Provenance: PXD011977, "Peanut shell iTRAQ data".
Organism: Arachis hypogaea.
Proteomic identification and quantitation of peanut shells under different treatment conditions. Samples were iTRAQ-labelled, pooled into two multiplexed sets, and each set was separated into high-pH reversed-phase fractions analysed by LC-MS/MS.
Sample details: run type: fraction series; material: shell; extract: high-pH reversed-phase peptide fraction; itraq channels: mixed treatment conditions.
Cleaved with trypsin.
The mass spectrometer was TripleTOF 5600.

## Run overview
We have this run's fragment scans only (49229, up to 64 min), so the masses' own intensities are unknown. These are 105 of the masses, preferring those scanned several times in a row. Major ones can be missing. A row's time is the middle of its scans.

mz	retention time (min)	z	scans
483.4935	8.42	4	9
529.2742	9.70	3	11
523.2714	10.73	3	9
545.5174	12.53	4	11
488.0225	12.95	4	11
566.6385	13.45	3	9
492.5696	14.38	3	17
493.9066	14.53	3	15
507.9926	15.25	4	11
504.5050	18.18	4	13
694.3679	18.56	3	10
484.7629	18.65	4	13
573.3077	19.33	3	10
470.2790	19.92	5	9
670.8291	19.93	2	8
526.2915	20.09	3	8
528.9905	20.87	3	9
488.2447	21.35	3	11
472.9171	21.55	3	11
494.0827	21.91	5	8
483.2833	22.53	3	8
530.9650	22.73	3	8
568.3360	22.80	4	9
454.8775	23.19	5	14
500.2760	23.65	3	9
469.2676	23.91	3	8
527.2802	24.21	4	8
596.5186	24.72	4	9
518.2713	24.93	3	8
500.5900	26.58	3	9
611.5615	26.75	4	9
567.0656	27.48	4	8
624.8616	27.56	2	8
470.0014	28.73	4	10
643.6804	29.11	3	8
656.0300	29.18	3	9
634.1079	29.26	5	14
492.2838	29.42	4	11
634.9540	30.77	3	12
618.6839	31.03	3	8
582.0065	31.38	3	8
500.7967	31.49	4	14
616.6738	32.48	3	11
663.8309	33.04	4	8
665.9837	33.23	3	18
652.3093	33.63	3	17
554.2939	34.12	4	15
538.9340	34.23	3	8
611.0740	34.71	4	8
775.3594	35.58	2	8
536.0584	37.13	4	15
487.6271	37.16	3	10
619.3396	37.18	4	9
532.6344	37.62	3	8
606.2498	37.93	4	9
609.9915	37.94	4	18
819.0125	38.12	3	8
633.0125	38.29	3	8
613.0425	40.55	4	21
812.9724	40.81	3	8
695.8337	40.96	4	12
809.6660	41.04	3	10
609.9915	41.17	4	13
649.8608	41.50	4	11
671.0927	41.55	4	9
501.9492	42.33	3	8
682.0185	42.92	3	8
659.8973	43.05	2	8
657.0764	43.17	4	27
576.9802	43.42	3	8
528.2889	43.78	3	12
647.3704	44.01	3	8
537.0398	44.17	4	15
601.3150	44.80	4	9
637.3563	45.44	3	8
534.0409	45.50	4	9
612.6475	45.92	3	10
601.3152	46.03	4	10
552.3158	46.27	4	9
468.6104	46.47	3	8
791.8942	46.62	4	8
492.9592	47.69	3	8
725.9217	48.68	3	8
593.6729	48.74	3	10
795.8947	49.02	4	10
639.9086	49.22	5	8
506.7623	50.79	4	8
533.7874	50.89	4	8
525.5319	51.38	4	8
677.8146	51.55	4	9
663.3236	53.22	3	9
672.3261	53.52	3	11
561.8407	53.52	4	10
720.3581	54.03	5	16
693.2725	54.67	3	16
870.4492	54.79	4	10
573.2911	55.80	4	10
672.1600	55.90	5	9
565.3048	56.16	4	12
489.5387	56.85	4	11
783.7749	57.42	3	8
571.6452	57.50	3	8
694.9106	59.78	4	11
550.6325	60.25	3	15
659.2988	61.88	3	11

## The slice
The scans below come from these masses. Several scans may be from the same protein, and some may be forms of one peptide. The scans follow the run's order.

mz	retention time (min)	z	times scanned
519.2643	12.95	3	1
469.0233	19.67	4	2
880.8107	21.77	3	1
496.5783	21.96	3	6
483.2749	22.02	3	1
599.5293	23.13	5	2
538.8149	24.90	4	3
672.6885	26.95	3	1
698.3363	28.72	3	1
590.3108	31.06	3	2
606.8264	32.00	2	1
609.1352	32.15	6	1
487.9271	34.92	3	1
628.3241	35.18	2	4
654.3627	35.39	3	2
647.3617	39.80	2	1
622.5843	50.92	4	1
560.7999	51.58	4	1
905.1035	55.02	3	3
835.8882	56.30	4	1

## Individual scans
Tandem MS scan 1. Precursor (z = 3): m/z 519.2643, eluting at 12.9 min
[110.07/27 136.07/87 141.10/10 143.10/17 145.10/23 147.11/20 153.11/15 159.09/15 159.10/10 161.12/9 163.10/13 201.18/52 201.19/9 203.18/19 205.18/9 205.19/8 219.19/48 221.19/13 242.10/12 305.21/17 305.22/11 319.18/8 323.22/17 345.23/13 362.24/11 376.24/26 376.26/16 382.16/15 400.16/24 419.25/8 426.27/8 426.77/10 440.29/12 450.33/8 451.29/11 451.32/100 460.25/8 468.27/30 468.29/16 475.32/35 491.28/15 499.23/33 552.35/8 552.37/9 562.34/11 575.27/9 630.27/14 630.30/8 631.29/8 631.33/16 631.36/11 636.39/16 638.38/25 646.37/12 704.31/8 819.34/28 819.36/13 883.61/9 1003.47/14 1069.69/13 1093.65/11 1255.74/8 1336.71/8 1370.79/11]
Leading candidate: [iTRAQ8plex]-AVYVDEDDVAR
Confidence: 0.99
Next best: none
Annotated peaks:
[110.07/27 [unassigned] 136.07/87 [immonium Y] 141.10/10 [unassigned] 143.10/17 [unassigned] 145.10/23 [unassigned] 147.11/20 [unassigned] 153.11/15 [unassigned] 159.09/15 [unassigned] 159.10/10 [unassigned] 161.12/9 [unassigned] 163.10/13 [unassigned] 201.18/52 [unassigned] 201.19/9 [unassigned] 203.18/19 [unassigned] 205.18/9 [unassigned] 205.19/8 [unassigned] 219.19/48 [unassigned] 221.19/13 [unassigned] 242.10/12 [unassigned] 305.21/17 [whole tag] 305.22/11 [unassigned] 319.18/8 [unassigned] 323.22/17 [unassigned] 345.23/13 [y3+] 362.24/11 [unassigned] 376.24/26 [b1+] 376.26/16 [unassigned] 382.16/15 [unassigned] 400.16/24 [unassigned] 419.25/8 [unassigned] 426.27/8 [unassigned] 426.77/10 [unassigned] 440.29/12 [unassigned] 450.33/8 [unassigned] 451.29/11 [unassigned] 451.32/100 [unassigned] 460.25/8 [y4+] 468.27/30 [unassigned] 468.29/16 [unassigned] 475.32/35 [b2+] 491.28/15 [unassigned] 499.23/33 [unassigned] 552.35/8 [unassigned] 552.37/9 [unassigned] 562.34/11 [unassigned] 575.27/9 [y5+] 630.27/14 [unassigned] 630.30/8 [unassigned] 631.29/8 [unassigned] 631.33/16 [unassigned] 631.36/11 [unassigned] 636.39/16 [unassigned] 638.38/25 [b3+] 646.37/12 [unassigned] 704.31/8 [y6+] 819.34/28 [y7+] 819.36/13 [unassigned] 883.61/9 [unassigned] 1003.47/14 [unassigned] 1069.69/13 [unassigned] 1093.65/11 [unassigned] 1255.74/8 [unassigned] 1336.71/8 [unassigned] 1370.79/11 [unassigned]]

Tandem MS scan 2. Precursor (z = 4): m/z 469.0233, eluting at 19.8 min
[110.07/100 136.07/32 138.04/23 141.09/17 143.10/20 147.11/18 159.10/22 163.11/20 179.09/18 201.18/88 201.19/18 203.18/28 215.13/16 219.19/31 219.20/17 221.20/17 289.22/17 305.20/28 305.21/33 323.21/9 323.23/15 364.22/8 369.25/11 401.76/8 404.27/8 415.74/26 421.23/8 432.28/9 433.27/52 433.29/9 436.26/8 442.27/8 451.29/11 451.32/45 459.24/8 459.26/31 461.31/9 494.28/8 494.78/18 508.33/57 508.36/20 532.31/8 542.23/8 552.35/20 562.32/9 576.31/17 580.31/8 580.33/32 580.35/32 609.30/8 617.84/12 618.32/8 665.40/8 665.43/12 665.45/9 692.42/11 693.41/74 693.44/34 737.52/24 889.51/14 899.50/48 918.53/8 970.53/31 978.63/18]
Leading candidate: [iTRAQ8plex]-QFLHSAYTLGK[iTRAQ8plex]
Confidence: 0.99
Next best: none
Annotated peaks:
[110.07/100 [immonium H] 136.07/32 [immonium Y] 138.04/23 [unassigned] 141.09/17 [unassigned] 143.10/20 [unassigned] 147.11/18 [unassigned] 159.10/22 [unassigned] 163.11/20 [unassigned] 179.09/18 [unassigned] 201.18/88 [unassigned] 201.19/18 [unassigned] 203.18/28 [unassigned] 215.13/16 [unassigned] 219.19/31 [unassigned] 219.20/17 [unassigned] 221.20/17 [unassigned] 289.22/17 [unassigned] 305.20/28 [unassigned] 305.21/33 [whole tag] 323.21/9 [unassigned] 323.23/15 [unassigned] 364.22/8 [unassigned] 369.25/11 [unassigned] 401.76/8 [unassigned] 404.27/8 [unassigned] 415.74/26 [b4++] 421.23/8 [unassigned] 432.28/9 [unassigned] 433.27/52 [b1+] 433.29/9 [unassigned] 436.26/8 [unassigned] 442.27/8 [unassigned] 451.29/11 [unassigned] 451.32/45 [y1+] 459.24/8 [unassigned] 459.26/31 [b5++] 461.31/9 [unassigned] 494.28/8 [unassigned] 494.78/18 [b6++] 508.33/57 [y2+] 508.36/20 [unassigned] 532.31/8 [unassigned] 542.23/8 [unassigned] 552.35/20 [a2+] 562.32/9 [b2-H2O+] 576.31/17 [b7++] 580.31/8 [unassigned] 580.33/32 [b2+] 580.35/32 [unassigned] 609.30/8 [unassigned] 617.84/12 [b8-H2O++] 618.32/8 [b8-NH3++] 665.40/8 [unassigned] 665.43/12 [a3+] 665.45/9 [unassigned] 692.42/11 [unassigned] 693.41/74 [b3+] 693.44/34 [unassigned] 737.52/24 [unassigned] 889.51/14 [unassigned] 899.50/48 [b5-H2O+] 918.53/8 [unassigned] 970.53/31 [b6-H2O+] 978.63/18 [unassigned]]

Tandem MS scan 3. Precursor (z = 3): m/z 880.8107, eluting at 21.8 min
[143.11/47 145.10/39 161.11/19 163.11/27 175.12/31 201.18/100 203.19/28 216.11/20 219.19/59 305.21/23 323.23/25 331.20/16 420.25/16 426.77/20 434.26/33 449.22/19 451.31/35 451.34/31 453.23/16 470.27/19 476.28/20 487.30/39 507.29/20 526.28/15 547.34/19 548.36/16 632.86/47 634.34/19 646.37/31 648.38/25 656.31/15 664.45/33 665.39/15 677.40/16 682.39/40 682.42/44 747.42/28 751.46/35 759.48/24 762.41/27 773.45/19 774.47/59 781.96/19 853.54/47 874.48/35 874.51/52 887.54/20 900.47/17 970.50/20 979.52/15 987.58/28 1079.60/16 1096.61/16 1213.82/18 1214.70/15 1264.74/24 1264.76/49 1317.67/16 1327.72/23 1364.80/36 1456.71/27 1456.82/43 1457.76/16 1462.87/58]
Leading candidate: not identified

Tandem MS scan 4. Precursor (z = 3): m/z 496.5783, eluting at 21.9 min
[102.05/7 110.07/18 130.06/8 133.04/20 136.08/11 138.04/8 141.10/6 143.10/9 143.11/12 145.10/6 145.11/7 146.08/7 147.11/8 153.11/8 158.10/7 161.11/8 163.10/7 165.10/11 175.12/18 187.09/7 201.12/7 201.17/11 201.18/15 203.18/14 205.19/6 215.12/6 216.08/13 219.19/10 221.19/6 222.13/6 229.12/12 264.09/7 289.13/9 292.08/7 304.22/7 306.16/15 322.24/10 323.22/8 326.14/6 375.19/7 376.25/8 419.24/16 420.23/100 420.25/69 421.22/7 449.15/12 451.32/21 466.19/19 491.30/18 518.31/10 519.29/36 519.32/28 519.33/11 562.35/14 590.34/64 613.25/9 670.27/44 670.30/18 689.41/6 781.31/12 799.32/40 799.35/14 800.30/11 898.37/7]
Leading candidate: [iTRAQ8plex]-DVAVEGFC[Carbamidomethyl]MR
Confidence: 0.99
Next best: none
Annotated peaks:
[102.05/7 [immonium E] 110.07/18 [unassigned] 130.06/8 [unassigned] 133.04/20 [immonium C(cam)] 136.08/11 [unassigned] 138.04/8 [unassigned] 141.10/6 [unassigned] 143.10/9 [unassigned] 143.11/12 [unassigned] 145.10/6 [unassigned] 145.11/7 [unassigned] 146.08/7 [unassigned] 147.11/8 [unassigned] 153.11/8 [unassigned] 158.10/7 [unassigned] 161.11/8 [unassigned] 163.10/7 [unassigned] 165.10/11 [unassigned] 175.12/18 [y1+] 187.09/7 [unassigned] 201.12/7 [int(VE-CO)] 201.17/11 [unassigned] 201.18/15 [unassigned] 203.18/14 [unassigned] 205.19/6 [unassigned] 215.12/6 [unassigned] 216.08/13 [unassigned] 219.19/10 [unassigned] 221.19/6 [unassigned] 222.13/6 [unassigned] 229.12/12 [int(VE)] 264.09/7 [unassigned] 289.13/9 [y2-NH3+] 292.08/7 [int(C[Carbamidomethyl]M)] 304.22/7 [unassigned] 306.16/15 [y2+] 322.24/10 [unassigned] 323.22/8 [unassigned] 326.14/6 [unassigned] 375.19/7 [unassigned] 376.25/8 [unassigned] 419.24/16 [unassigned] 420.23/100 [b1+] 420.25/69 [unassigned] 421.22/7 [unassigned] 449.15/12 [y3-NH3+] 451.32/21 [unassigned] 466.19/19 [y3+] 491.30/18 [a2+] 518.31/10 [unassigned] 519.29/36 [unassigned] 519.32/28 [b2+] 519.33/11 [unassigned] 562.35/14 [a3+] 590.34/64 [b3+] 613.25/9 [y4+] 670.27/44 [y5+] 670.30/18 [unassigned] 689.41/6 [b4+] 781.31/12 [y6-H2O+] 799.32/40 [y6+] 799.35/14 [unassigned] 800.30/11 [unassigned] 898.37/7 [y7+]]

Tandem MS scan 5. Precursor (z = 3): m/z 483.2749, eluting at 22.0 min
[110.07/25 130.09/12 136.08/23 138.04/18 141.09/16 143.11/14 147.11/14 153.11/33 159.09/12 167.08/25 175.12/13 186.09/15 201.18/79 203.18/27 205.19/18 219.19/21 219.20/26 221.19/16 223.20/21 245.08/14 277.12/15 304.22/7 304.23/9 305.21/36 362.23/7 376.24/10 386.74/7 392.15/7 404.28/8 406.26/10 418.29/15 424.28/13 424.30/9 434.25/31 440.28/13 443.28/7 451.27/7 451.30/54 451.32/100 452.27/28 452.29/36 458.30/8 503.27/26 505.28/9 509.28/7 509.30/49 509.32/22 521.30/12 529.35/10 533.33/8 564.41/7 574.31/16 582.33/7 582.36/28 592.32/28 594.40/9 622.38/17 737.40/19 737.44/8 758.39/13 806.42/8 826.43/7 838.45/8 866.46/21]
Leading candidate: [iTRAQ8plex]-FGLDEMK[iTRAQ8plex]
Confidence: 0.99
Next best: none
Annotated peaks:
[110.07/25 [unassigned] 130.09/12 [unassigned] 136.08/23 [unassigned] 138.04/18 [unassigned] 141.09/16 [unassigned] 143.11/14 [unassigned] 147.11/14 [unassigned] 153.11/33 [unassigned] 159.09/12 [unassigned] 167.08/25 [unassigned] 175.12/13 [unassigned] 186.09/15 [unassigned] 201.18/79 [unassigned] 203.18/27 [unassigned] 205.19/18 [unassigned] 219.19/21 [unassigned] 219.20/26 [unassigned] 221.19/16 [unassigned] 223.20/21 [unassigned] 245.08/14 [unassigned] 277.12/15 [unassigned] 304.22/7 [unassigned] 304.23/9 [unassigned] 305.21/36 [whole tag] 362.23/7 [unassigned] 376.24/10 [unassigned] 386.74/7 [unassigned] 392.15/7 [unassigned] 404.28/8 [unassigned] 406.26/10 [unassigned] 418.29/15 [unassigned] 424.28/13 [a1+] 424.30/9 [unassigned] 434.25/31 [unassigned] 440.28/13 [unassigned] 443.28/7 [unassigned] 451.27/7 [unassigned] 451.30/54 [unassigned] 451.32/100 [y1+] 452.27/28 [unassigned] 452.29/36 [b1+] 458.30/8 [unassigned] 503.27/26 [unassigned] 505.28/9 [unassigned] 509.28/7 [unassigned] 509.30/49 [b2+] 509.32/22 [unassigned] 521.30/12 [unassigned] 529.35/10 [unassigned] 533.33/8 [unassigned] 564.41/7 [unassigned] 574.31/16 [unassigned] 582.33/7 [unassigned] 582.36/28 [y2+] 592.32/28 [unassigned] 594.40/9 [a3+] 622.38/17 [b3+] 737.40/19 [b4+] 737.44/8 [unassigned] 758.39/13 [unassigned] 806.42/8 [unassigned] 826.43/7 [y4+] 838.45/8 [a5+] 866.46/21 [b5+]]

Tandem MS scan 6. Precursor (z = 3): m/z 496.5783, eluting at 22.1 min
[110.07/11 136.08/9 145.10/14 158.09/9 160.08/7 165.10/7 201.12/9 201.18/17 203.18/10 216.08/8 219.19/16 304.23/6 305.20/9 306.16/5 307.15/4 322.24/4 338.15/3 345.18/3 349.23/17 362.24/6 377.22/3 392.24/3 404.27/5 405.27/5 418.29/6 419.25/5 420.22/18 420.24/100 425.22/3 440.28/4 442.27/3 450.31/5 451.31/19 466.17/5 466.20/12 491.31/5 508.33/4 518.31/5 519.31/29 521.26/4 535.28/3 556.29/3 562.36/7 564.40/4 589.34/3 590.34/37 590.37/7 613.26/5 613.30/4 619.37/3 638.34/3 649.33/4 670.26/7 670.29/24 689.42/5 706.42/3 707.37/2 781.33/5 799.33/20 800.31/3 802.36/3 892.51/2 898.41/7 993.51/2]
The same precursor as scan 4 and at about the same time. Shared peaks include that scan's b1+, b2+, b3+, b4+, y2+, y3+, y4+ and y6+.
Leading candidate: [iTRAQ8plex]-DVAVEGFC[Carbamidomethyl]MR
Confidence: 0.99
Next best: none
Annotated peaks:
[110.07/11 [unassigned] 136.08/9 [unassigned] 145.10/14 [unassigned] 158.09/9 [y1-NH3+] 160.08/7 [unassigned] 165.10/7 [unassigned] 201.12/9 [unassigned] 201.18/17 [unassigned] 203.18/10 [unassigned] 216.08/8 [unassigned] 219.19/16 [unassigned] 304.23/6 [unassigned] 305.20/9 [unassigned] 306.16/5 [y2+] 307.15/4 [unassigned] 322.24/4 [unassigned] 338.15/3 [unassigned] 345.18/3 [unassigned] 349.23/17 [unassigned] 362.24/6 [unassigned] 377.22/3 [unassigned] 392.24/3 [a1+] 404.27/5 [unassigned] 405.27/5 [unassigned] 418.29/6 [unassigned] 419.25/5 [unassigned] 420.22/18 [unassigned] 420.24/100 [b1+] 425.22/3 [unassigned] 440.28/4 [unassigned] 442.27/3 [unassigned] 450.31/5 [unassigned] 451.31/19 [unassigned] 466.17/5 [unassigned] 466.20/12 [y3+] 491.31/5 [a2+] 508.33/4 [unassigned] 518.31/5 [unassigned] 519.31/29 [b2+] 521.26/4 [unassigned] 535.28/3 [unassigned] 556.29/3 [unassigned] 562.36/7 [a3+] 564.40/4 [unassigned] 589.34/3 [unassigned] 590.34/37 [b3+] 590.37/7 [unassigned] 613.26/5 [y4+] 613.30/4 [unassigned] 619.37/3 [unassigned] 638.34/3 [unassigned] 649.33/4 [unassigned] 670.26/7 [unassigned] 670.29/24 [y5+] 689.42/5 [b4+] 706.42/3 [unassigned] 707.37/2 [unassigned] 781.33/5 [y6-H2O+] 799.33/20 [y6+] 800.31/3 [unassigned] 802.36/3 [unassigned] 892.51/2 [unassigned] 898.41/7 [y7+] 993.51/2 [unassigned]]

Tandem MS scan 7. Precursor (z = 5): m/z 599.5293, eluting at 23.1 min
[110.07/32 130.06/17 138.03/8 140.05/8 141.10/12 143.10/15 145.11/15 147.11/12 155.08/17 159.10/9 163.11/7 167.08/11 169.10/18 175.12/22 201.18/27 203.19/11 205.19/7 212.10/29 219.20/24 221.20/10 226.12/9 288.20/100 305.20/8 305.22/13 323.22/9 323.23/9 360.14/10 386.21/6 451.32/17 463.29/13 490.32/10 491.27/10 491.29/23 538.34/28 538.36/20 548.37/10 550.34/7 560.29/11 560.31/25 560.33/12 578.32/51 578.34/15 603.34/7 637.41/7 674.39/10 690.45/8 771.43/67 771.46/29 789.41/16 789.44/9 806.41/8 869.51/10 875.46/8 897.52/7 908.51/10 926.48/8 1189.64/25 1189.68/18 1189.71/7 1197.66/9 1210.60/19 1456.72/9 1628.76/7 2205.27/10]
Leading candidate: [iTRAQ8plex]-WSPNPGATSIGK[iTRAQ8plex]PAIHPATVDLR
Confidence: 0.99
Next best: none
Annotated peaks:
[110.07/32 [immonium H] 130.06/17 [unassigned] 138.03/8 [unassigned] 140.05/8 [unassigned] 141.10/12 [int(PA-CO)] 143.10/15 [unassigned] 145.11/15 [unassigned] 147.11/12 [unassigned] 155.08/17 [int(PG)] 159.10/9 [unassigned] 163.11/7 [unassigned] 167.08/11 [unassigned] 169.10/18 [int(PA)] 175.12/22 [y1+] 201.18/27 [unassigned] 203.19/11 [unassigned] 205.19/7 [unassigned] 212.10/29 [int(PN)] 219.20/24 [unassigned] 221.20/10 [unassigned] 226.12/9 [int(PGA)] 288.20/100 [y2+] 305.20/8 [unassigned] 305.22/13 [whole tag] 323.22/9 [unassigned] 323.23/9 [unassigned] 360.14/10 [unassigned] 386.21/6 [y7++] 451.32/17 [unassigned] 463.29/13 [a1+] 490.32/10 [int(GK[iTRAQ8plex])] 491.27/10 [unassigned] 491.29/23 [b1+] 538.34/28 [unassigned] 538.36/20 [unassigned] 548.37/10 [unassigned] 550.34/7 [a2+] 560.29/11 [unassigned] 560.31/25 [b2-H2O+] 560.33/12 [y13+++] 578.32/51 [b2+] 578.34/15 [unassigned] 603.34/7 [y5+] 637.41/7 [unassigned] 674.39/10 [y6+] 690.45/8 [int(SIGK[iTRAQ8plex])] 771.43/67 [y7+] 771.46/29 [unassigned] 789.41/16 [b4+] 789.44/9 [unassigned] 806.41/8 [unassigned] 869.51/10 [unassigned] 875.46/8 [unassigned] 897.52/7 [unassigned] 908.51/10 [y8+] 926.48/8 [b6-NH3+] 1189.64/25 [unassigned] 1189.68/18 [y11+] 1189.71/7 [unassigned] 1197.66/9 [unassigned] 1210.60/19 [unassigned] 1456.72/9 [unassigned] 1628.76/7 [unassigned] 2205.27/10 [y19+]]

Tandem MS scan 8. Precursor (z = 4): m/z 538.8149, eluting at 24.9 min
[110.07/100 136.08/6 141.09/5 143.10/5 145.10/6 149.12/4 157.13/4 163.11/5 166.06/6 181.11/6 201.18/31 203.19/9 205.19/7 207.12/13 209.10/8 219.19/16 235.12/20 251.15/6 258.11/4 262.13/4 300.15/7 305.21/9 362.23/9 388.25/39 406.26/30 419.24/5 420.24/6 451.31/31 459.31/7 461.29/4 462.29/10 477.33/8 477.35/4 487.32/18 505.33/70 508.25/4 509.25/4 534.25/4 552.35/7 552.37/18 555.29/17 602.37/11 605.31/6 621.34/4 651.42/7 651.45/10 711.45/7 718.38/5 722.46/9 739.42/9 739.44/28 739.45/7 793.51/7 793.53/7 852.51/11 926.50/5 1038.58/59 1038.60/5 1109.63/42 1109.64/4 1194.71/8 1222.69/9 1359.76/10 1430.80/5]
Leading candidate: [iTRAQ8plex]-TVPHLADAIHAAVTK[iTRAQ8plex]
Confidence: 0.99
Next best: none
Annotated peaks:
[110.07/100 [immonium H] 136.08/6 [unassigned] 141.09/5 [unassigned] 143.10/5 [unassigned] 145.10/6 [unassigned] 149.12/4 [unassigned] 157.13/4 [unassigned] 163.11/5 [unassigned] 166.06/6 [unassigned] 181.11/6 [int(HA-CO)] 201.18/31 [unassigned] 203.19/9 [unassigned] 205.19/7 [unassigned] 207.12/13 [int(PH-CO)] 209.10/8 [int(HA)] 219.19/16 [unassigned] 235.12/20 [int(PH)] 251.15/6 [int(HL)] 258.11/4 [int(ADA)] 262.13/4 [unassigned] 300.15/7 [int(LAD)] 305.21/9 [whole tag] 362.23/9 [unassigned] 388.25/39 [y5-H2O++] 406.26/30 [b1+] 419.24/5 [int(PHLA)] 420.24/6 [unassigned] 451.31/31 [y1+] 459.31/7 [unassigned] 461.29/4 [unassigned] 462.29/10 [b6++] 477.33/8 [a2+] 477.35/4 [unassigned] 487.32/18 [b2-H2O+] 505.33/70 [b2+] 508.25/4 [unassigned] 509.25/4 [unassigned] 534.25/4 [unassigned] 552.35/7 [unassigned] 552.37/18 [y2+] 555.29/17 [b8++] 602.37/11 [b3+] 605.31/6 [int(PHLADA)] 621.34/4 [unassigned] 651.42/7 [y3+] 651.45/10 [unassigned] 711.45/7 [a4+] 718.38/5 [unassigned] 722.46/9 [y4+] 739.42/9 [unassigned] 739.44/28 [b4+] 739.45/7 [unassigned] 793.51/7 [y5+] 793.53/7 [unassigned] 852.51/11 [b5+] 926.50/5 [unassigned] 1038.58/59 [b7+] 1038.60/5 [unassigned] 1109.63/42 [b8+] 1109.64/4 [unassigned] 1194.71/8 [a9+] 1222.69/9 [b9+] 1359.76/10 [b10+] 1430.80/5 [b11+]]

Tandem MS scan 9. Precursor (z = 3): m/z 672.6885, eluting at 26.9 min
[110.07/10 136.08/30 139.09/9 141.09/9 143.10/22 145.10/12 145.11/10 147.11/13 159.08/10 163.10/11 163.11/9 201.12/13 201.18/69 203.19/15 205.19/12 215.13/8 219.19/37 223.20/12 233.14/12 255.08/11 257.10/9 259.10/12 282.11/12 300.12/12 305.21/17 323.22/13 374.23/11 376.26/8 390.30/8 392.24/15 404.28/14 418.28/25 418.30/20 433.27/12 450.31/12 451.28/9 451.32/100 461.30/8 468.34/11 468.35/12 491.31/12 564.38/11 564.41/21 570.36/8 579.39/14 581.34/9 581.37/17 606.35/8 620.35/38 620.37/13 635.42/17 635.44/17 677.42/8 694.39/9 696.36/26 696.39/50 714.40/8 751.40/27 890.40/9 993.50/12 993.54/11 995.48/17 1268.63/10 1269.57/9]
Leading candidate: [iTRAQ8plex]-IYDPSDASDLALK[iTRAQ8plex]
Confidence: 0.99
Next best: none
Annotated peaks:
[110.07/10 [unassigned] 136.08/30 [immonium Y] 139.09/9 [unassigned] 141.09/9 [unassigned] 143.10/22 [unassigned] 145.10/12 [unassigned] 145.11/10 [unassigned] 147.11/13 [unassigned] 159.08/10 [unassigned] 163.10/11 [unassigned] 163.11/9 [unassigned] 201.12/13 [unassigned] 201.18/69 [unassigned] 203.19/15 [unassigned] 205.19/12 [unassigned] 215.13/8 [unassigned] 219.19/37 [unassigned] 223.20/12 [unassigned] 233.14/12 [unassigned] 255.08/11 [unassigned] 257.10/9 [unassigned] 259.10/12 [unassigned] 282.11/12 [int(DPS-H2O)] 300.12/12 [int(DPS)] 305.21/17 [whole tag] 323.22/13 [unassigned] 374.23/11 [unassigned] 376.26/8 [unassigned] 390.30/8 [a1+] 392.24/15 [unassigned] 404.28/14 [unassigned] 418.28/25 [unassigned] 418.30/20 [b1+] 433.27/12 [unassigned] 450.31/12 [unassigned] 451.28/9 [unassigned] 451.32/100 [y1+] 461.30/8 [unassigned] 468.34/11 [unassigned] 468.35/12 [unassigned] 491.31/12 [unassigned] 564.38/11 [unassigned] 564.41/21 [y2+] 570.36/8 [unassigned] 579.39/14 [unassigned] 581.34/9 [unassigned] 581.37/17 [b2+] 606.35/8 [unassigned] 620.35/38 [unassigned] 620.37/13 [unassigned] 635.42/17 [unassigned] 635.44/17 [y3+] 677.42/8 [unassigned] 694.39/9 [unassigned] 696.36/26 [unassigned] 696.39/50 [b3+] 714.40/8 [unassigned] 751.40/27 [unassigned] 890.40/9 [unassigned] 993.50/12 [unassigned] 993.54/11 [unassigned] 995.48/17 [b6+] 1268.63/10 [b9+] 1269.57/9 [unassigned]]

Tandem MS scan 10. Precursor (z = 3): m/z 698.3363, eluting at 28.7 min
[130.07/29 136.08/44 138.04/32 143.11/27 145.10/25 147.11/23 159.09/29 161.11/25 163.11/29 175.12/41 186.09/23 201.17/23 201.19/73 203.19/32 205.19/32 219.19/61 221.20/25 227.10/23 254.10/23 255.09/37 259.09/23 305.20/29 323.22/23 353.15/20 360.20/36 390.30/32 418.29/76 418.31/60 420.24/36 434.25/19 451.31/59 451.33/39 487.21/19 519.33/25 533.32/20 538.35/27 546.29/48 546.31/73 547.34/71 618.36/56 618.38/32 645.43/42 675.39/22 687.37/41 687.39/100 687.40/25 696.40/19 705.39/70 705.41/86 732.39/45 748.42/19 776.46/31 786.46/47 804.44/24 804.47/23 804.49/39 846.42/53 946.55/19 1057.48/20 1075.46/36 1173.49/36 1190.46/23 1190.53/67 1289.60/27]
Leading candidate: [iTRAQ8plex]-LEASVVDGGDNWSVGQR
Confidence: 0.99
Next best: none
Annotated peaks:
[130.07/29 [unassigned] 136.08/44 [unassigned] 138.04/32 [unassigned] 143.11/27 [unassigned] 145.10/25 [unassigned] 147.11/23 [unassigned] 159.09/29 [immonium W] 161.11/25 [unassigned] 163.11/29 [unassigned] 175.12/41 [y1+] 186.09/23 [unassigned] 201.17/23 [unassigned] 201.19/73 [unassigned] 203.19/32 [unassigned] 205.19/32 [unassigned] 219.19/61 [unassigned] 221.20/25 [unassigned] 227.10/23 [unassigned] 254.10/23 [unassigned] 255.09/37 [unassigned] 259.09/23 [unassigned] 305.20/29 [unassigned] 323.22/23 [unassigned] 353.15/20 [unassigned] 360.20/36 [y3+] 390.30/32 [a1+] 418.29/76 [b1+] 418.31/60 [unassigned] 420.24/36 [unassigned] 434.25/19 [unassigned] 451.31/59 [unassigned] 451.33/39 [unassigned] 487.21/19 [unassigned] 519.33/25 [a2+] 533.32/20 [unassigned] 538.35/27 [unassigned] 546.29/48 [unassigned] 546.31/73 [y5+] 547.34/71 [b2+] 618.36/56 [unassigned] 618.38/32 [b3+] 645.43/42 [unassigned] 675.39/22 [unassigned] 687.37/41 [unassigned] 687.39/100 [unassigned] 687.40/25 [b4-H2O+] 696.40/19 [unassigned] 705.39/70 [unassigned] 705.41/86 [b4+] 732.39/45 [y6+] 748.42/19 [unassigned] 776.46/31 [unassigned] 786.46/47 [b5-H2O+] 804.44/24 [unassigned] 804.47/23 [b5+] 804.49/39 [unassigned] 846.42/53 [y7+] 946.55/19 [unassigned] 1057.48/20 [y10-H2O+] 1075.46/36 [y10+] 1173.49/36 [y11-NH3+] 1190.46/23 [unassigned] 1190.53/67 [y11+] 1289.60/27 [y12+]]

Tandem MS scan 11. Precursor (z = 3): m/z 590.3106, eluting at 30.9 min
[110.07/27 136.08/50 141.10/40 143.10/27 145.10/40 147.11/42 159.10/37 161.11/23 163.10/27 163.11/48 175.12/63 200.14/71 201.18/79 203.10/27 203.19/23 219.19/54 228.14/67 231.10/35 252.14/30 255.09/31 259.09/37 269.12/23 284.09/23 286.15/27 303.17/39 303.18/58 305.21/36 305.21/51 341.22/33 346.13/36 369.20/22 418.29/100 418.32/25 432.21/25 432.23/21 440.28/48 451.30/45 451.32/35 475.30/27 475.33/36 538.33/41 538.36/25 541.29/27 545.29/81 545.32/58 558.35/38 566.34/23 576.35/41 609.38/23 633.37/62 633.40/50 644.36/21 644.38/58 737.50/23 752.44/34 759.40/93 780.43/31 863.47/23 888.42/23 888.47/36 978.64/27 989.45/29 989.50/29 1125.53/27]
Leading candidate: [iTRAQ8plex]-IGTGFTEDVLEQR
Confidence: 0.99
Next best: none
Annotated peaks:
[110.07/27 [unassigned] 136.08/50 [unassigned] 141.10/40 [unassigned] 143.10/27 [unassigned] 145.10/40 [unassigned] 147.11/42 [unassigned] 159.10/37 [unassigned] 161.11/23 [unassigned] 163.10/27 [unassigned] 163.11/48 [unassigned] 175.12/63 [y1+] 200.14/71 [unassigned] 201.18/79 [unassigned] 203.10/27 [unassigned] 203.19/23 [unassigned] 219.19/54 [unassigned] 228.14/67 [unassigned] 231.10/35 [unassigned] 252.14/30 [unassigned] 255.09/31 [unassigned] 259.09/37 [unassigned] 269.12/23 [unassigned] 284.09/23 [unassigned] 286.15/27 [y2-NH3+] 303.17/39 [unassigned] 303.18/58 [y2+] 305.21/36 [unassigned] 305.21/51 [whole tag] 341.22/33 [unassigned] 346.13/36 [int(TED)] 369.20/22 [unassigned] 418.29/100 [b1+] 418.32/25 [unassigned] 432.21/25 [y11+++] 432.23/21 [y3+] 440.28/48 [unassigned] 451.30/45 [unassigned] 451.32/35 [unassigned] 475.30/27 [unassigned] 475.33/36 [b2+] 538.33/41 [unassigned] 538.36/25 [unassigned] 541.29/27 [unassigned] 545.29/81 [y4+] 545.32/58 [unassigned] 558.35/38 [b3-H2O+] 566.34/23 [unassigned] 576.35/41 [b3+] 609.38/23 [unassigned] 633.37/62 [b4+] 633.40/50 [unassigned] 644.36/21 [unassigned] 644.38/58 [y5+] 737.50/23 [unassigned] 752.44/34 [unassigned] 759.40/93 [y6+] 780.43/31 [b5+] 863.47/23 [b6-H2O+] 888.42/23 [y7+] 888.47/36 [unassigned] 978.64/27 [unassigned] 989.45/29 [unassigned] 989.50/29 [y8+] 1125.53/27 [b8+]]

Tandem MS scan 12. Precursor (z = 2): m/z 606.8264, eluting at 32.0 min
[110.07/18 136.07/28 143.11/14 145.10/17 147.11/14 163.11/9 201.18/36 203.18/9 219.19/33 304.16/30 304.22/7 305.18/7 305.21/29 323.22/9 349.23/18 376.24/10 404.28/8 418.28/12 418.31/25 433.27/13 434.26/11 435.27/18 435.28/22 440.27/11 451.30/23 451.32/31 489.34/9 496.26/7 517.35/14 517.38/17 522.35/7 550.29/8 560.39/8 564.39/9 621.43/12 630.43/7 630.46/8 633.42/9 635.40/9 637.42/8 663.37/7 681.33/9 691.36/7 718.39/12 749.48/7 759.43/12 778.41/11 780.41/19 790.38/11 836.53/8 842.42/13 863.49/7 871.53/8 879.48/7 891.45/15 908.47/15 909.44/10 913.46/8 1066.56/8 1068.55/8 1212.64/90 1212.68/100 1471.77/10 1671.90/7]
Leading candidate: [iTRAQ8plex]-LNMDLFR
Confidence: 0.90
Next best: none
Annotated peaks:
[110.07/18 [unassigned] 136.07/28 [unassigned] 143.11/14 [unassigned] 145.10/17 [unassigned] 147.11/14 [unassigned] 163.11/9 [unassigned] 201.18/36 [unassigned] 203.18/9 [unassigned] 219.19/33 [unassigned] 304.16/30 [unassigned] 304.22/7 [unassigned] 305.18/7 [unassigned] 305.21/29 [whole tag] 323.22/9 [unassigned] 349.23/18 [unassigned] 376.24/10 [unassigned] 404.28/8 [unassigned] 418.28/12 [unassigned] 418.31/25 [b1+] 433.27/13 [unassigned] 434.26/11 [unassigned] 435.27/18 [y3+] 435.28/22 [unassigned] 440.27/11 [unassigned] 451.30/23 [unassigned] 451.32/31 [unassigned] 489.34/9 [unassigned] 496.26/7 [unassigned] 517.35/14 [unassigned] 517.38/17 [unassigned] 522.35/7 [unassigned] 550.29/8 [y4+] 560.39/8 [unassigned] 564.39/9 [unassigned] 621.43/12 [unassigned] 630.43/7 [unassigned] 630.46/8 [unassigned] 633.42/9 [unassigned] 635.40/9 [a3+] 637.42/8 [unassigned] 663.37/7 [b3+] 681.33/9 [y5+] 691.36/7 [unassigned] 718.39/12 [unassigned] 749.48/7 [unassigned] 759.43/12 [unassigned] 778.41/11 [b4+] 780.41/19 [unassigned] 790.38/11 [unassigned] 836.53/8 [unassigned] 842.42/13 [unassigned] 863.49/7 [unassigned] 871.53/8 [unassigned] 879.48/7 [unassigned] 891.45/15 [unassigned] 908.47/15 [unassigned] 909.44/10 [unassigned] 913.46/8 [unassigned] 1066.56/8 [unassigned] 1068.55/8 [unassigned] 1212.64/90 [unassigned] 1212.68/100 [unassigned] 1471.77/10 [unassigned] 1671.90/7 [unassigned]]

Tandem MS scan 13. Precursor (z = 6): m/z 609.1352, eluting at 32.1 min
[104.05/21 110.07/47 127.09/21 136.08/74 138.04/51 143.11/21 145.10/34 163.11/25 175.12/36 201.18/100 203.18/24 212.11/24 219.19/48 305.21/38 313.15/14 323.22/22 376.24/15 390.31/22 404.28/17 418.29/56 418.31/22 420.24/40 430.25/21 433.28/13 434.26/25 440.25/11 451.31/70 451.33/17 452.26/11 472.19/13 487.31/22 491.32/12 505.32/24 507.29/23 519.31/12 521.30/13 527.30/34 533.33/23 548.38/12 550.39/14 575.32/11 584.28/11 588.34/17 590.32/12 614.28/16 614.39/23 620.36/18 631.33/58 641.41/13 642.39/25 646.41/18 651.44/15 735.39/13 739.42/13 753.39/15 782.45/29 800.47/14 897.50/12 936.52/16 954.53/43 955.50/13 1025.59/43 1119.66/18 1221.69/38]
Leading candidate: unknown

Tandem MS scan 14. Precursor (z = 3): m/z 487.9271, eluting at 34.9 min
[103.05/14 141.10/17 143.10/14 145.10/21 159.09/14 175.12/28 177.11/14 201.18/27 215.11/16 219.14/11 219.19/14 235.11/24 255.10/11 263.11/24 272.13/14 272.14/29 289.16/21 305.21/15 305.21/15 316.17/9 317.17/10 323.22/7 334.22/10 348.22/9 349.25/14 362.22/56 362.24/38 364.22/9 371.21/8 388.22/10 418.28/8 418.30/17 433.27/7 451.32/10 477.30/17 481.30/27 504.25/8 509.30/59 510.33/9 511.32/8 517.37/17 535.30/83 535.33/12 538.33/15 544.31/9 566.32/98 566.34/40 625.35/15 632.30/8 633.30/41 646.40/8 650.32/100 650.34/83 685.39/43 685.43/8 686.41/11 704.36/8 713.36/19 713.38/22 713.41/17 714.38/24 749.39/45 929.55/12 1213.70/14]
Leading candidate: [iTRAQ8plex]-GFGFVN[Deamidated]FVNR
Confidence: 0.99
Next best: none
Annotated peaks:
[103.05/14 [unassigned] 141.10/17 [unassigned] 143.10/14 [unassigned] 145.10/21 [unassigned] 159.09/14 [unassigned] 175.12/28 [y1+] 177.11/14 [unassigned] 201.18/27 [unassigned] 215.11/16 [unassigned] 219.14/11 [unassigned] 219.19/14 [unassigned] 235.11/24 [unassigned] 255.10/11 [unassigned] 263.11/24 [unassigned] 272.13/14 [unassigned] 272.14/29 [y2-NH3+] 289.16/21 [y2+] 305.21/15 [whole tag] 305.21/15 [unassigned] 316.17/9 [unassigned] 317.17/10 [unassigned] 323.22/7 [unassigned] 334.22/10 [unassigned] 348.22/9 [unassigned] 349.25/14 [unassigned] 362.22/56 [unassigned] 362.24/38 [b1+] 364.22/9 [unassigned] 371.21/8 [y3-NH3+] 388.22/10 [y3+] 418.28/8 [unassigned] 418.30/17 [unassigned] 433.27/7 [unassigned] 451.32/10 [unassigned] 477.30/17 [unassigned] 481.30/27 [a2+] 504.25/8 [unassigned] 509.30/59 [b2+] 510.33/9 [unassigned] 511.32/8 [unassigned] 517.37/17 [unassigned] 535.30/83 [y4+] 535.33/12 [unassigned] 538.33/15 [a3+] 544.31/9 [unassigned] 566.32/98 [b3+] 566.34/40 [unassigned] 625.35/15 [unassigned] 632.30/8 [unassigned] 633.30/41 [y5-NH3+] 646.40/8 [unassigned] 650.32/100 [y5+] 650.34/83 [unassigned] 685.39/43 [a4+] 685.43/8 [unassigned] 686.41/11 [unassigned] 704.36/8 [unassigned] 713.36/19 [unassigned] 713.38/22 [b4+] 713.41/17 [unassigned] 714.38/24 [unassigned] 749.39/45 [y6+] 929.55/12 [unassigned] 1213.70/14 [unassigned]]

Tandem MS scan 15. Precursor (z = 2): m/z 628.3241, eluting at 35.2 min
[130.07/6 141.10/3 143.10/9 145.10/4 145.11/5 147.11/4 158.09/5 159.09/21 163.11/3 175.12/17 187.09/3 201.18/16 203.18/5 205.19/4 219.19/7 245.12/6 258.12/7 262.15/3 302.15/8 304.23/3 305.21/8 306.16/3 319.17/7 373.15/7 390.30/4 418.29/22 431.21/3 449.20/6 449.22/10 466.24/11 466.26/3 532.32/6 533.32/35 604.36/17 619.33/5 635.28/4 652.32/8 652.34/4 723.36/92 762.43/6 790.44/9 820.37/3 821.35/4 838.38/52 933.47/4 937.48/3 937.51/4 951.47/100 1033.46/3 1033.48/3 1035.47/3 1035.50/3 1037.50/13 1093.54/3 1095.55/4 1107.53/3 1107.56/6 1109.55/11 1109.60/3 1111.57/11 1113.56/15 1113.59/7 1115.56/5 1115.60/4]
Leading candidate: [iTRAQ8plex]-IDAWFGSR
Confidence: 0.99
Next best: none
Annotated peaks:
[130.07/6 [unassigned] 141.10/3 [unassigned] 143.10/9 [unassigned] 145.10/4 [unassigned] 145.11/5 [unassigned] 147.11/4 [unassigned] 158.09/5 [y1-NH3+] 159.09/21 [immonium W] 163.11/3 [unassigned] 175.12/17 [y1+] 187.09/3 [unassigned] 201.18/16 [unassigned] 203.18/5 [unassigned] 205.19/4 [unassigned] 219.19/7 [unassigned] 245.12/6 [y2-NH3+] 258.12/7 [int(AW)] 262.15/3 [y2+] 302.15/8 [y3-NH3+] 304.23/3 [unassigned] 305.21/8 [whole tag] 306.16/3 [unassigned] 319.17/7 [y3+] 373.15/7 [int(DAW)] 390.30/4 [a1+] 418.29/22 [b1+] 431.21/3 [unassigned] 449.20/6 [unassigned] 449.22/10 [y4-NH3+] 466.24/11 [y4+] 466.26/3 [unassigned] 532.32/6 [unassigned] 533.32/35 [b2+] 604.36/17 [b3+] 619.33/5 [parent-H2O++] 635.28/4 [y5-NH3+] 652.32/8 [y5+] 652.34/4 [unassigned] 723.36/92 [y6+] 762.43/6 [a4+] 790.44/9 [b4+] 820.37/3 [y7-H2O+] 821.35/4 [y7-NH3+] 838.38/52 [y7+] 933.47/4 [unassigned] 937.48/3 [unassigned] 937.51/4 [b5+] 951.47/100 [unassigned] 1033.46/3 [unassigned] 1033.48/3 [unassigned] 1035.47/3 [unassigned] 1035.50/3 [unassigned] 1037.50/13 [unassigned] 1093.54/3 [unassigned] 1095.55/4 [unassigned] 1107.53/3 [unassigned] 1107.56/6 [unassigned] 1109.55/11 [unassigned] 1109.60/3 [unassigned] 1111.57/11 [unassigned] 1113.56/15 [unassigned] 1113.59/7 [unassigned] 1115.56/5 [unassigned] 1115.60/4 [unassigned]]

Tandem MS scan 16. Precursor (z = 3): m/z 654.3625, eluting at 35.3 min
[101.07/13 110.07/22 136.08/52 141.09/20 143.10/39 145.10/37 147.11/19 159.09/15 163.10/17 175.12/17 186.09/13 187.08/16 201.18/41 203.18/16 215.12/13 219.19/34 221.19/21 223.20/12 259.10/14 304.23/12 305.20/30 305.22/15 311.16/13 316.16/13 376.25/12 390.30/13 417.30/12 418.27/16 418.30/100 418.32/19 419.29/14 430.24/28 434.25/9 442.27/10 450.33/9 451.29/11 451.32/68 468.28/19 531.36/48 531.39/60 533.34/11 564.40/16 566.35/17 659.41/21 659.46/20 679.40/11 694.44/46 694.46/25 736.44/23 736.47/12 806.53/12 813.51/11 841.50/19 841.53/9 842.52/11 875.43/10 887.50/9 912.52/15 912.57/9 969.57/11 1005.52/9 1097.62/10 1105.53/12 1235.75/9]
Leading candidate: [iTRAQ8plex]-LIYFAGQQGLDK[iTRAQ8plex]
Confidence: 0.99
Next best: none
Annotated peaks:
[101.07/13 [immonium Q] 110.07/22 [unassigned] 136.08/52 [immonium Y] 141.09/20 [unassigned] 143.10/39 [unassigned] 145.10/37 [unassigned] 147.11/19 [unassigned] 159.09/15 [unassigned] 163.10/17 [unassigned] 175.12/17 [unassigned] 186.09/13 [unassigned] 187.08/16 [unassigned] 201.18/41 [unassigned] 203.18/16 [unassigned] 215.12/13 [unassigned] 219.19/34 [unassigned] 221.19/21 [unassigned] 223.20/12 [unassigned] 259.10/14 [unassigned] 304.23/12 [unassigned] 305.20/30 [unassigned] 305.22/15 [unassigned] 311.16/13 [unassigned] 316.16/13 [unassigned] 376.25/12 [unassigned] 390.30/13 [a1+] 417.30/12 [unassigned] 418.27/16 [unassigned] 418.30/100 [b1+] 418.32/19 [unassigned] 419.29/14 [unassigned] 430.24/28 [unassigned] 434.25/9 [unassigned] 442.27/10 [unassigned] 450.33/9 [unassigned] 451.29/11 [unassigned] 451.32/68 [y1+] 468.28/19 [unassigned] 531.36/48 [unassigned] 531.39/60 [b2+] 533.34/11 [unassigned] 564.40/16 [unassigned] 566.35/17 [y2+] 659.41/21 [unassigned] 659.46/20 [unassigned] 679.40/11 [y3+] 694.44/46 [b3+] 694.46/25 [unassigned] 736.44/23 [y4+] 736.47/12 [unassigned] 806.53/12 [unassigned] 813.51/11 [a4+] 841.50/19 [unassigned] 841.53/9 [b4+] 842.52/11 [unassigned] 875.43/10 [unassigned] 887.50/9 [unassigned] 912.52/15 [unassigned] 912.57/9 [b5+] 969.57/11 [b6+] 1005.52/9 [unassigned] 1097.62/10 [b7+] 1105.53/12 [unassigned] 1235.75/9 [unassigned]]

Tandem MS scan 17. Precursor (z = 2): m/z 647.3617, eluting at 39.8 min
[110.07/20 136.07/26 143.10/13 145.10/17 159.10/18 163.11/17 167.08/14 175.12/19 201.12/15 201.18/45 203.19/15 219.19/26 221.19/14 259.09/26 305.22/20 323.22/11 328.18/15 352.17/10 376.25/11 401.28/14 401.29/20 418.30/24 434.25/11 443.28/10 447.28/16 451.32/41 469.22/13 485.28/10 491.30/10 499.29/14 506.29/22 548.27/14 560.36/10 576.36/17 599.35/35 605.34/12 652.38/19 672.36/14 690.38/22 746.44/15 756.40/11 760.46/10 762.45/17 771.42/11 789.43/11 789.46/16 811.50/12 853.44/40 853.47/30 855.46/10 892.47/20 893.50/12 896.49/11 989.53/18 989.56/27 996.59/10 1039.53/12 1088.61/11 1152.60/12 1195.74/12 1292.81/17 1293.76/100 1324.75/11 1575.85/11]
Leading candidate: [iTRAQ8plex]-GTLMADLLR
Confidence: 0.70
Next best: [iTRAQ8plex]-QASWDLLR as its M+1 isotope (0.05)
Annotated peaks (best match):
[110.07/20 [unassigned] 136.07/26 [unassigned] 143.10/13 [unassigned] 145.10/17 [unassigned] 159.10/18 [unassigned] 163.11/17 [unassigned] 167.08/14 [unassigned] 175.12/19 [y1+] 201.12/15 [unassigned] 201.18/45 [unassigned] 203.19/15 [unassigned] 219.19/26 [unassigned] 221.19/14 [unassigned] 259.09/26 [unassigned] 305.22/20 [whole tag] 323.22/11 [unassigned] 328.18/15 [unassigned] 352.17/10 [unassigned] 376.25/11 [unassigned] 401.28/14 [unassigned] 401.29/20 [y3+] 418.30/24 [unassigned] 434.25/11 [unassigned] 443.28/10 [unassigned] 447.28/16 [unassigned] 451.32/41 [unassigned] 469.22/13 [unassigned] 485.28/10 [unassigned] 491.30/10 [unassigned] 499.29/14 [y4-NH3+] 506.29/22 [unassigned] 548.27/14 [unassigned] 560.36/10 [unassigned] 576.36/17 [b3+] 599.35/35 [unassigned] 605.34/12 [unassigned] 652.38/19 [unassigned] 672.36/14 [unassigned] 690.38/22 [unassigned] 746.44/15 [unassigned] 756.40/11 [unassigned] 760.46/10 [b5-H2O+] 762.45/17 [unassigned] 771.42/11 [unassigned] 789.43/11 [unassigned] 789.46/16 [unassigned] 811.50/12 [unassigned] 853.44/40 [unassigned] 853.47/30 [unassigned] 855.46/10 [unassigned] 892.47/20 [unassigned] 893.50/12 [b6+] 896.49/11 [unassigned] 989.53/18 [unassigned] 989.56/27 [unassigned] 996.59/10 [unassigned] 1039.53/12 [unassigned] 1088.61/11 [unassigned] 1152.60/12 [unassigned] 1195.74/12 [unassigned] 1292.81/17 [unassigned] 1293.76/100 [parent+] 1324.75/11 [unassigned] 1575.85/11 [unassigned]]
Likely co-fragmented peptide: [iTRAQ8plex]-SNPSVLADPSLSFFR [z=3] - 506.29 [b2+]; 690.38 [b4+]; 756.40 [y6+]; 853.47 [y7+]; 1039.53 [y9+]; 1152.60 [y10+]

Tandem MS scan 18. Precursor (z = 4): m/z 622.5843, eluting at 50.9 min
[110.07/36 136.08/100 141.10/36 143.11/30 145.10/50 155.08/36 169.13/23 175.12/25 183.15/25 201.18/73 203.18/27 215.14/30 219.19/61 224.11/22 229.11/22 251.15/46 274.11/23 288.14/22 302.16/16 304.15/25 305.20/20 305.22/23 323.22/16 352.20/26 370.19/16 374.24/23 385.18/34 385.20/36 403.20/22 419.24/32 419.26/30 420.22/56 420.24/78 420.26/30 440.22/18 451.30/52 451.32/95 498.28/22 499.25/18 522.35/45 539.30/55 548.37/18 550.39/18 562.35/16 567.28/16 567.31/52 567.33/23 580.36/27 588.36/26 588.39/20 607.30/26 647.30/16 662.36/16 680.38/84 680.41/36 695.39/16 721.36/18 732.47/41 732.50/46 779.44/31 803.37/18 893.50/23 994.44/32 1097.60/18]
Leading candidate: [iTRAQ8plex]-DFLVNESMPGFTLPLAK[iTRAQ8plex]
Confidence: 0.99
Next best: none
Annotated peaks:
[110.07/36 [unassigned] 136.08/100 [unassigned] 141.10/36 [unassigned] 143.11/30 [unassigned] 145.10/50 [unassigned] 155.08/36 [unassigned] 169.13/23 [unassigned] 175.12/25 [unassigned] 183.15/25 [unassigned] 201.18/73 [unassigned] 203.18/27 [unassigned] 215.14/30 [unassigned] 219.19/61 [unassigned] 224.11/22 [unassigned] 229.11/22 [unassigned] 251.15/46 [unassigned] 274.11/23 [unassigned] 288.14/22 [unassigned] 302.16/16 [unassigned] 304.15/25 [unassigned] 305.20/20 [unassigned] 305.22/23 [whole tag] 323.22/16 [unassigned] 352.20/26 [unassigned] 370.19/16 [unassigned] 374.24/23 [unassigned] 385.18/34 [unassigned] 385.20/36 [unassigned] 403.20/22 [int(PGFT)] 419.24/32 [unassigned] 419.26/30 [unassigned] 420.22/56 [unassigned] 420.24/78 [b1+] 420.26/30 [unassigned] 440.22/18 [unassigned] 451.30/52 [unassigned] 451.32/95 [y1+] 498.28/22 [unassigned] 499.25/18 [unassigned] 522.35/45 [y2+] 539.30/55 [a2+] 548.37/18 [unassigned] 550.39/18 [unassigned] 562.35/16 [unassigned] 567.28/16 [unassigned] 567.31/52 [b2+] 567.33/23 [y8-NH3++] 580.36/27 [unassigned] 588.36/26 [unassigned] 588.39/20 [unassigned] 607.30/26 [unassigned] 647.30/16 [unassigned] 662.36/16 [b3-H2O+] 680.38/84 [b3+] 680.41/36 [unassigned] 695.39/16 [unassigned] 721.36/18 [unassigned] 732.47/41 [unassigned] 732.50/46 [y4+] 779.44/31 [b4+] 803.37/18 [unassigned] 893.50/23 [b5+] 994.44/32 [unassigned] 1097.60/18 [unassigned]]

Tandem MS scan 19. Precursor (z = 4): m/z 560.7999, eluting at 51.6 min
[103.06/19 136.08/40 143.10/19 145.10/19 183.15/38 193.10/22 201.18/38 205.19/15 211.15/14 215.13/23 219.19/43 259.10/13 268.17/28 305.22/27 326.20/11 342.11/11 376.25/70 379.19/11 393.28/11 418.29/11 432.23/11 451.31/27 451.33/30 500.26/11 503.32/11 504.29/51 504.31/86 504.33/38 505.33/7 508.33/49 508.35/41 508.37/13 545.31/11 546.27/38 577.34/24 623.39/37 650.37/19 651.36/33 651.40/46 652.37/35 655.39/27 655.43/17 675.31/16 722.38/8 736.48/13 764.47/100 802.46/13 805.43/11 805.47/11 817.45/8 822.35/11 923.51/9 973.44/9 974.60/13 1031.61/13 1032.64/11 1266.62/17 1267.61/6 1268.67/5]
Leading candidate: [iTRAQ8plex]-AQFLPLGYDEFFGK[iTRAQ8plex]
Confidence: 0.99
Next best: none
Annotated peaks:
[103.06/19 [unassigned] 136.08/40 [immonium Y] 143.10/19 [unassigned] 145.10/19 [unassigned] 183.15/38 [unassigned] 193.10/22 [unassigned] 201.18/38 [unassigned] 205.19/15 [unassigned] 211.15/14 [unassigned] 215.13/23 [unassigned] 219.19/43 [unassigned] 259.10/13 [unassigned] 268.17/28 [int(PLG)] 305.22/27 [whole tag] 326.20/11 [unassigned] 342.11/11 [unassigned] 376.25/70 [b1+] 379.19/11 [unassigned] 393.28/11 [unassigned] 418.29/11 [unassigned] 432.23/11 [unassigned] 451.31/27 [unassigned] 451.33/30 [y1+] 500.26/11 [unassigned] 503.32/11 [unassigned] 504.29/51 [unassigned] 504.31/86 [b2+] 504.33/38 [unassigned] 505.33/7 [unassigned] 508.33/49 [unassigned] 508.35/41 [y2+] 508.37/13 [unassigned] 545.31/11 [unassigned] 546.27/38 [unassigned] 577.34/24 [unassigned] 623.39/37 [a3+] 650.37/19 [unassigned] 651.36/33 [b3+] 651.40/46 [unassigned] 652.37/35 [unassigned] 655.39/27 [y3+] 655.43/17 [unassigned] 675.31/16 [unassigned] 722.38/8 [unassigned] 736.48/13 [unassigned] 764.47/100 [b4+] 802.46/13 [y4+] 805.43/11 [unassigned] 805.47/11 [unassigned] 817.45/8 [unassigned] 822.35/11 [unassigned] 923.51/9 [unassigned] 973.44/9 [unassigned] 974.60/13 [b6+] 1031.61/13 [b7+] 1032.64/11 [unassigned] 1266.62/17 [y8+] 1267.61/6 [y8+ isotope] 1268.67/5 [unassigned]]

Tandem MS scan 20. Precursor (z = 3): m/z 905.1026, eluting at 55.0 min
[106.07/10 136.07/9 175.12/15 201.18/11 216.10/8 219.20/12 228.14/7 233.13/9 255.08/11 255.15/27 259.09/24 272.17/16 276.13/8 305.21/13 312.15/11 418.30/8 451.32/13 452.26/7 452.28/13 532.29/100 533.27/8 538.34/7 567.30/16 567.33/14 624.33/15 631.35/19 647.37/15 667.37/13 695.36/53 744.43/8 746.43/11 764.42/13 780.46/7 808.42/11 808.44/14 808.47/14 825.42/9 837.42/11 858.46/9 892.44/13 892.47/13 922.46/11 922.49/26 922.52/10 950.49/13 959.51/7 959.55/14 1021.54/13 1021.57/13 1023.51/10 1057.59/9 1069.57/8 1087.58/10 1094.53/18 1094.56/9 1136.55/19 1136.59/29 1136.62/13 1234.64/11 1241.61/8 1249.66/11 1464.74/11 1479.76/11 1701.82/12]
Leading candidate: [iTRAQ8plex]-LTEDEMAFFSQSALNYSNLAR as its M+2 isotope
Confidence: 0.90
Next best: none
Annotated peaks:
[106.07/10 [unassigned] 136.07/9 [immonium Y] 175.12/15 [y1+] 201.18/11 [unassigned] 216.10/8 [unassigned] 219.20/12 [unassigned] 228.14/7 [unassigned] 233.13/9 [unassigned] 255.08/11 [unassigned] 255.15/27 [unassigned] 259.09/24 [unassigned] 272.17/16 [unassigned] 276.13/8 [unassigned] 305.21/13 [whole tag] 312.15/11 [unassigned] 418.30/8 [b1+] 451.32/13 [unassigned] 452.26/7 [unassigned] 452.28/13 [unassigned] 532.29/100 [unassigned] 533.27/8 [unassigned] 538.34/7 [unassigned] 567.30/16 [unassigned] 567.33/14 [unassigned] 624.33/15 [unassigned] 631.35/19 [unassigned] 647.37/15 [unassigned] 667.37/13 [unassigned] 695.36/53 [unassigned] 744.43/8 [unassigned] 746.43/11 [unassigned] 764.42/13 [unassigned] 780.46/7 [unassigned] 808.42/11 [unassigned] 808.44/14 [unassigned] 808.47/14 [unassigned] 825.42/9 [unassigned] 837.42/11 [y7+] 858.46/9 [unassigned] 892.44/13 [unassigned] 892.47/13 [b5+] 922.46/11 [unassigned] 922.49/26 [unassigned] 922.52/10 [unassigned] 950.49/13 [y8+] 959.51/7 [unassigned] 959.55/14 [unassigned] 1021.54/13 [y9+] 1021.57/13 [unassigned] 1023.51/10 [b6+] 1057.59/9 [unassigned] 1069.57/8 [unassigned] 1087.58/10 [unassigned] 1094.53/18 [b7+] 1094.56/9 [unassigned] 1136.55/19 [unassigned] 1136.59/29 [unassigned] 1136.62/13 [unassigned] 1234.64/11 [unassigned] 1241.61/8 [b8+] 1249.66/11 [unassigned] 1464.74/11 [unassigned] 1479.76/11 [unassigned] 1701.82/12 [unassigned]]

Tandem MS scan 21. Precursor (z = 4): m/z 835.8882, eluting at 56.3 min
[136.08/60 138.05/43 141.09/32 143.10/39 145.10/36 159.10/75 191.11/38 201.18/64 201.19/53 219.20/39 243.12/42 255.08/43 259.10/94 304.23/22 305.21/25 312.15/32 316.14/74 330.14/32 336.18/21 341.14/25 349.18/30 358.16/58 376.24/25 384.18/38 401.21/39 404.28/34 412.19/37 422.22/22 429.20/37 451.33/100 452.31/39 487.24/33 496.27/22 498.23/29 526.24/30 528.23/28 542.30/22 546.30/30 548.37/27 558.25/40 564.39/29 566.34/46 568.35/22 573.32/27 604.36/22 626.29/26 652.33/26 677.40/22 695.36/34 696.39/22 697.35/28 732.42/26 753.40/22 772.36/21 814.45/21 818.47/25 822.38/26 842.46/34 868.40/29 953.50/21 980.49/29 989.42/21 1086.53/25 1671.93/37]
Leading candidate: IEDAIEQSIQWLDSNQLAEADEFEDK[iTRAQ8plex]
Confidence: 0.90
Next best: none
Annotated peaks:
[136.08/60 [unassigned] 138.05/43 [unassigned] 141.09/32 [unassigned] 143.10/39 [unassigned] 145.10/36 [unassigned] 159.10/75 [unassigned] 191.11/38 [unassigned] 201.18/64 [unassigned] 201.19/53 [unassigned] 219.20/39 [unassigned] 243.12/42 [unassigned] 255.08/43 [unassigned] 259.10/94 [unassigned] 304.23/22 [unassigned] 305.21/25 [whole tag] 312.15/32 [unassigned] 316.14/74 [unassigned] 330.14/32 [unassigned] 336.18/21 [unassigned] 341.14/25 [unassigned] 349.18/30 [unassigned] 358.16/58 [b3+] 376.24/25 [unassigned] 384.18/38 [unassigned] 401.21/39 [unassigned] 404.28/34 [unassigned] 412.19/37 [unassigned] 422.22/22 [unassigned] 429.20/37 [b4+] 451.33/100 [y1+] 452.31/39 [unassigned] 487.24/33 [unassigned] 496.27/22 [unassigned] 498.23/29 [unassigned] 526.24/30 [unassigned] 528.23/28 [unassigned] 542.30/22 [b5+] 546.30/30 [unassigned] 548.37/27 [unassigned] 558.25/40 [unassigned] 564.39/29 [unassigned] 566.34/46 [y2+] 568.35/22 [unassigned] 573.32/27 [unassigned] 604.36/22 [unassigned] 626.29/26 [unassigned] 652.33/26 [unassigned] 677.40/22 [y3-H2O+] 695.36/34 [y3+] 696.39/22 [unassigned] 697.35/28 [unassigned] 732.42/26 [unassigned] 753.40/22 [unassigned] 772.36/21 [unassigned] 814.45/21 [unassigned] 818.47/25 [unassigned] 822.38/26 [unassigned] 842.46/34 [y4+] 868.40/29 [b8-H2O+] 953.50/21 [y5-H2O+] 980.49/29 [unassigned] 989.42/21 [unassigned] 1086.53/25 [y6+] 1671.93/37 [unassigned]]

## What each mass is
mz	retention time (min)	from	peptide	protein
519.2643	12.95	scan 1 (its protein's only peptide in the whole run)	[iTRAQ8plex]-AVYVDEDDVAR	NmrA-like domain-containing protein (A0A444WVF7) (rests on one peptide)
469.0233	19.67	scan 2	[iTRAQ8plex]-QFLHSAYTLGK[iTRAQ8plex]	Protein EXORDIUM-like (A0A445DMT4)
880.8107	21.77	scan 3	no label	-
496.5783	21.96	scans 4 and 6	[iTRAQ8plex]-DVAVEGFC[Carbamidomethyl]MR	Protein EXORDIUM-like (A0A445DMT4)
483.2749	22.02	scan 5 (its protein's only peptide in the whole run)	[iTRAQ8plex]-FGLDEMK[iTRAQ8plex]	Glycolipid transfer protein domain-containing protein (A0A445BI27) (rests on one peptide)
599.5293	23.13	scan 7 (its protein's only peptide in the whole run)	[iTRAQ8plex]-WSPNPGATSIGK[iTRAQ8plex]PAIHPATVDLR	PFP-ALPHA (rests on one peptide)
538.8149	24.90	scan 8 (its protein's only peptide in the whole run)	[iTRAQ8plex]-TVPHLADAIHAAVTK[iTRAQ8plex]	Aspartate aminotransferase (A0A445B4C1) (rests on one peptide)
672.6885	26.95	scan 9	[iTRAQ8plex]-IYDPSDASDLALK[iTRAQ8plex]	PWWP domain-containing protein (A0A445D3X3)
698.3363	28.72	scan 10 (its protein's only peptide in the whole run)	[iTRAQ8plex]-LEASVVDGGDNWSVGQR	ABC-type xenobiotic transporter (A0A445DIM0) (rests on one peptide)
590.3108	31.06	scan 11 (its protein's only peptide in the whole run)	[iTRAQ8plex]-IGTGFTEDVLEQR	DNA ligase (A0A445AAD1) (rests on one peptide)
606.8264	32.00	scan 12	[iTRAQ8plex]-LNMDLFR	Heat shock cognate 70 kDa protein (A0A445DA98)
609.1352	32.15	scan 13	no label	-
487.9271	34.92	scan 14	[iTRAQ8plex]-GFGFVN[Deamidated]FVNR	Eukaryotic translation initiation factor 3 subunit G (A0A445E903)
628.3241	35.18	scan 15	[iTRAQ8plex]-IDAWFGSR	Large ribosomal subunit protein uL6 alpha-beta domain-containing protein (A0A445DIT9)
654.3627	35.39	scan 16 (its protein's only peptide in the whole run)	[iTRAQ8plex]-LIYFAGQQGLDK[iTRAQ8plex]	DSBA-like thioredoxin domain-containing protein (A0A445DB42) (rests on one peptide)
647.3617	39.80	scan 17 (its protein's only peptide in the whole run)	[iTRAQ8plex]-GTLMADLLR (uncertain)	Protein arginine methyltransferase NDUFAF7 (A0A445E2Y8), if the peptide is right (rests on one peptide)
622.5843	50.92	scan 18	[iTRAQ8plex]-DFLVNESMPGFTLPLAK[iTRAQ8plex]	a variant or close relative of PWWP domain-containing protein (A0A445D3X3)
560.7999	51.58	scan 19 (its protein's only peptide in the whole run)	[iTRAQ8plex]-AQFLPLGYDEFFGK[iTRAQ8plex]	MORN repeat-containing protein (A0A445BWB3) (rests on one peptide)
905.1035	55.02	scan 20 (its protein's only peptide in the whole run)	[iTRAQ8plex]-LTEDEMAFFSQSALNYSNLAR as its M+2 isotope	Uncharacterized protein (A0A444WRN4) (rests on one peptide)
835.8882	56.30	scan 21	IEDAIEQSIQWLDSNQLAEADEFEDK[iTRAQ8plex]	a variant or close relative of Heat shock cognate 70 kDa protein (A0A445DA98)

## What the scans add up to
- Scans 2, 4 and 6: 2 peptides of Protein EXORDIUM-like (Ahy_A03g010579, A0A445DMT4). These scans cover residues 136-146 and 178-187 of its 335 residues.
- Scans 9 and 18: 2 peptides of PWWP domain-containing protein (Ahy_A05g023441, A0A445D3X3) or of its close relatives.
- Scans 12 and 21: 2 peptides of Heat shock cognate 70 kDa protein (Ahy_A04g017187, A0A445DA98) or of its close relatives.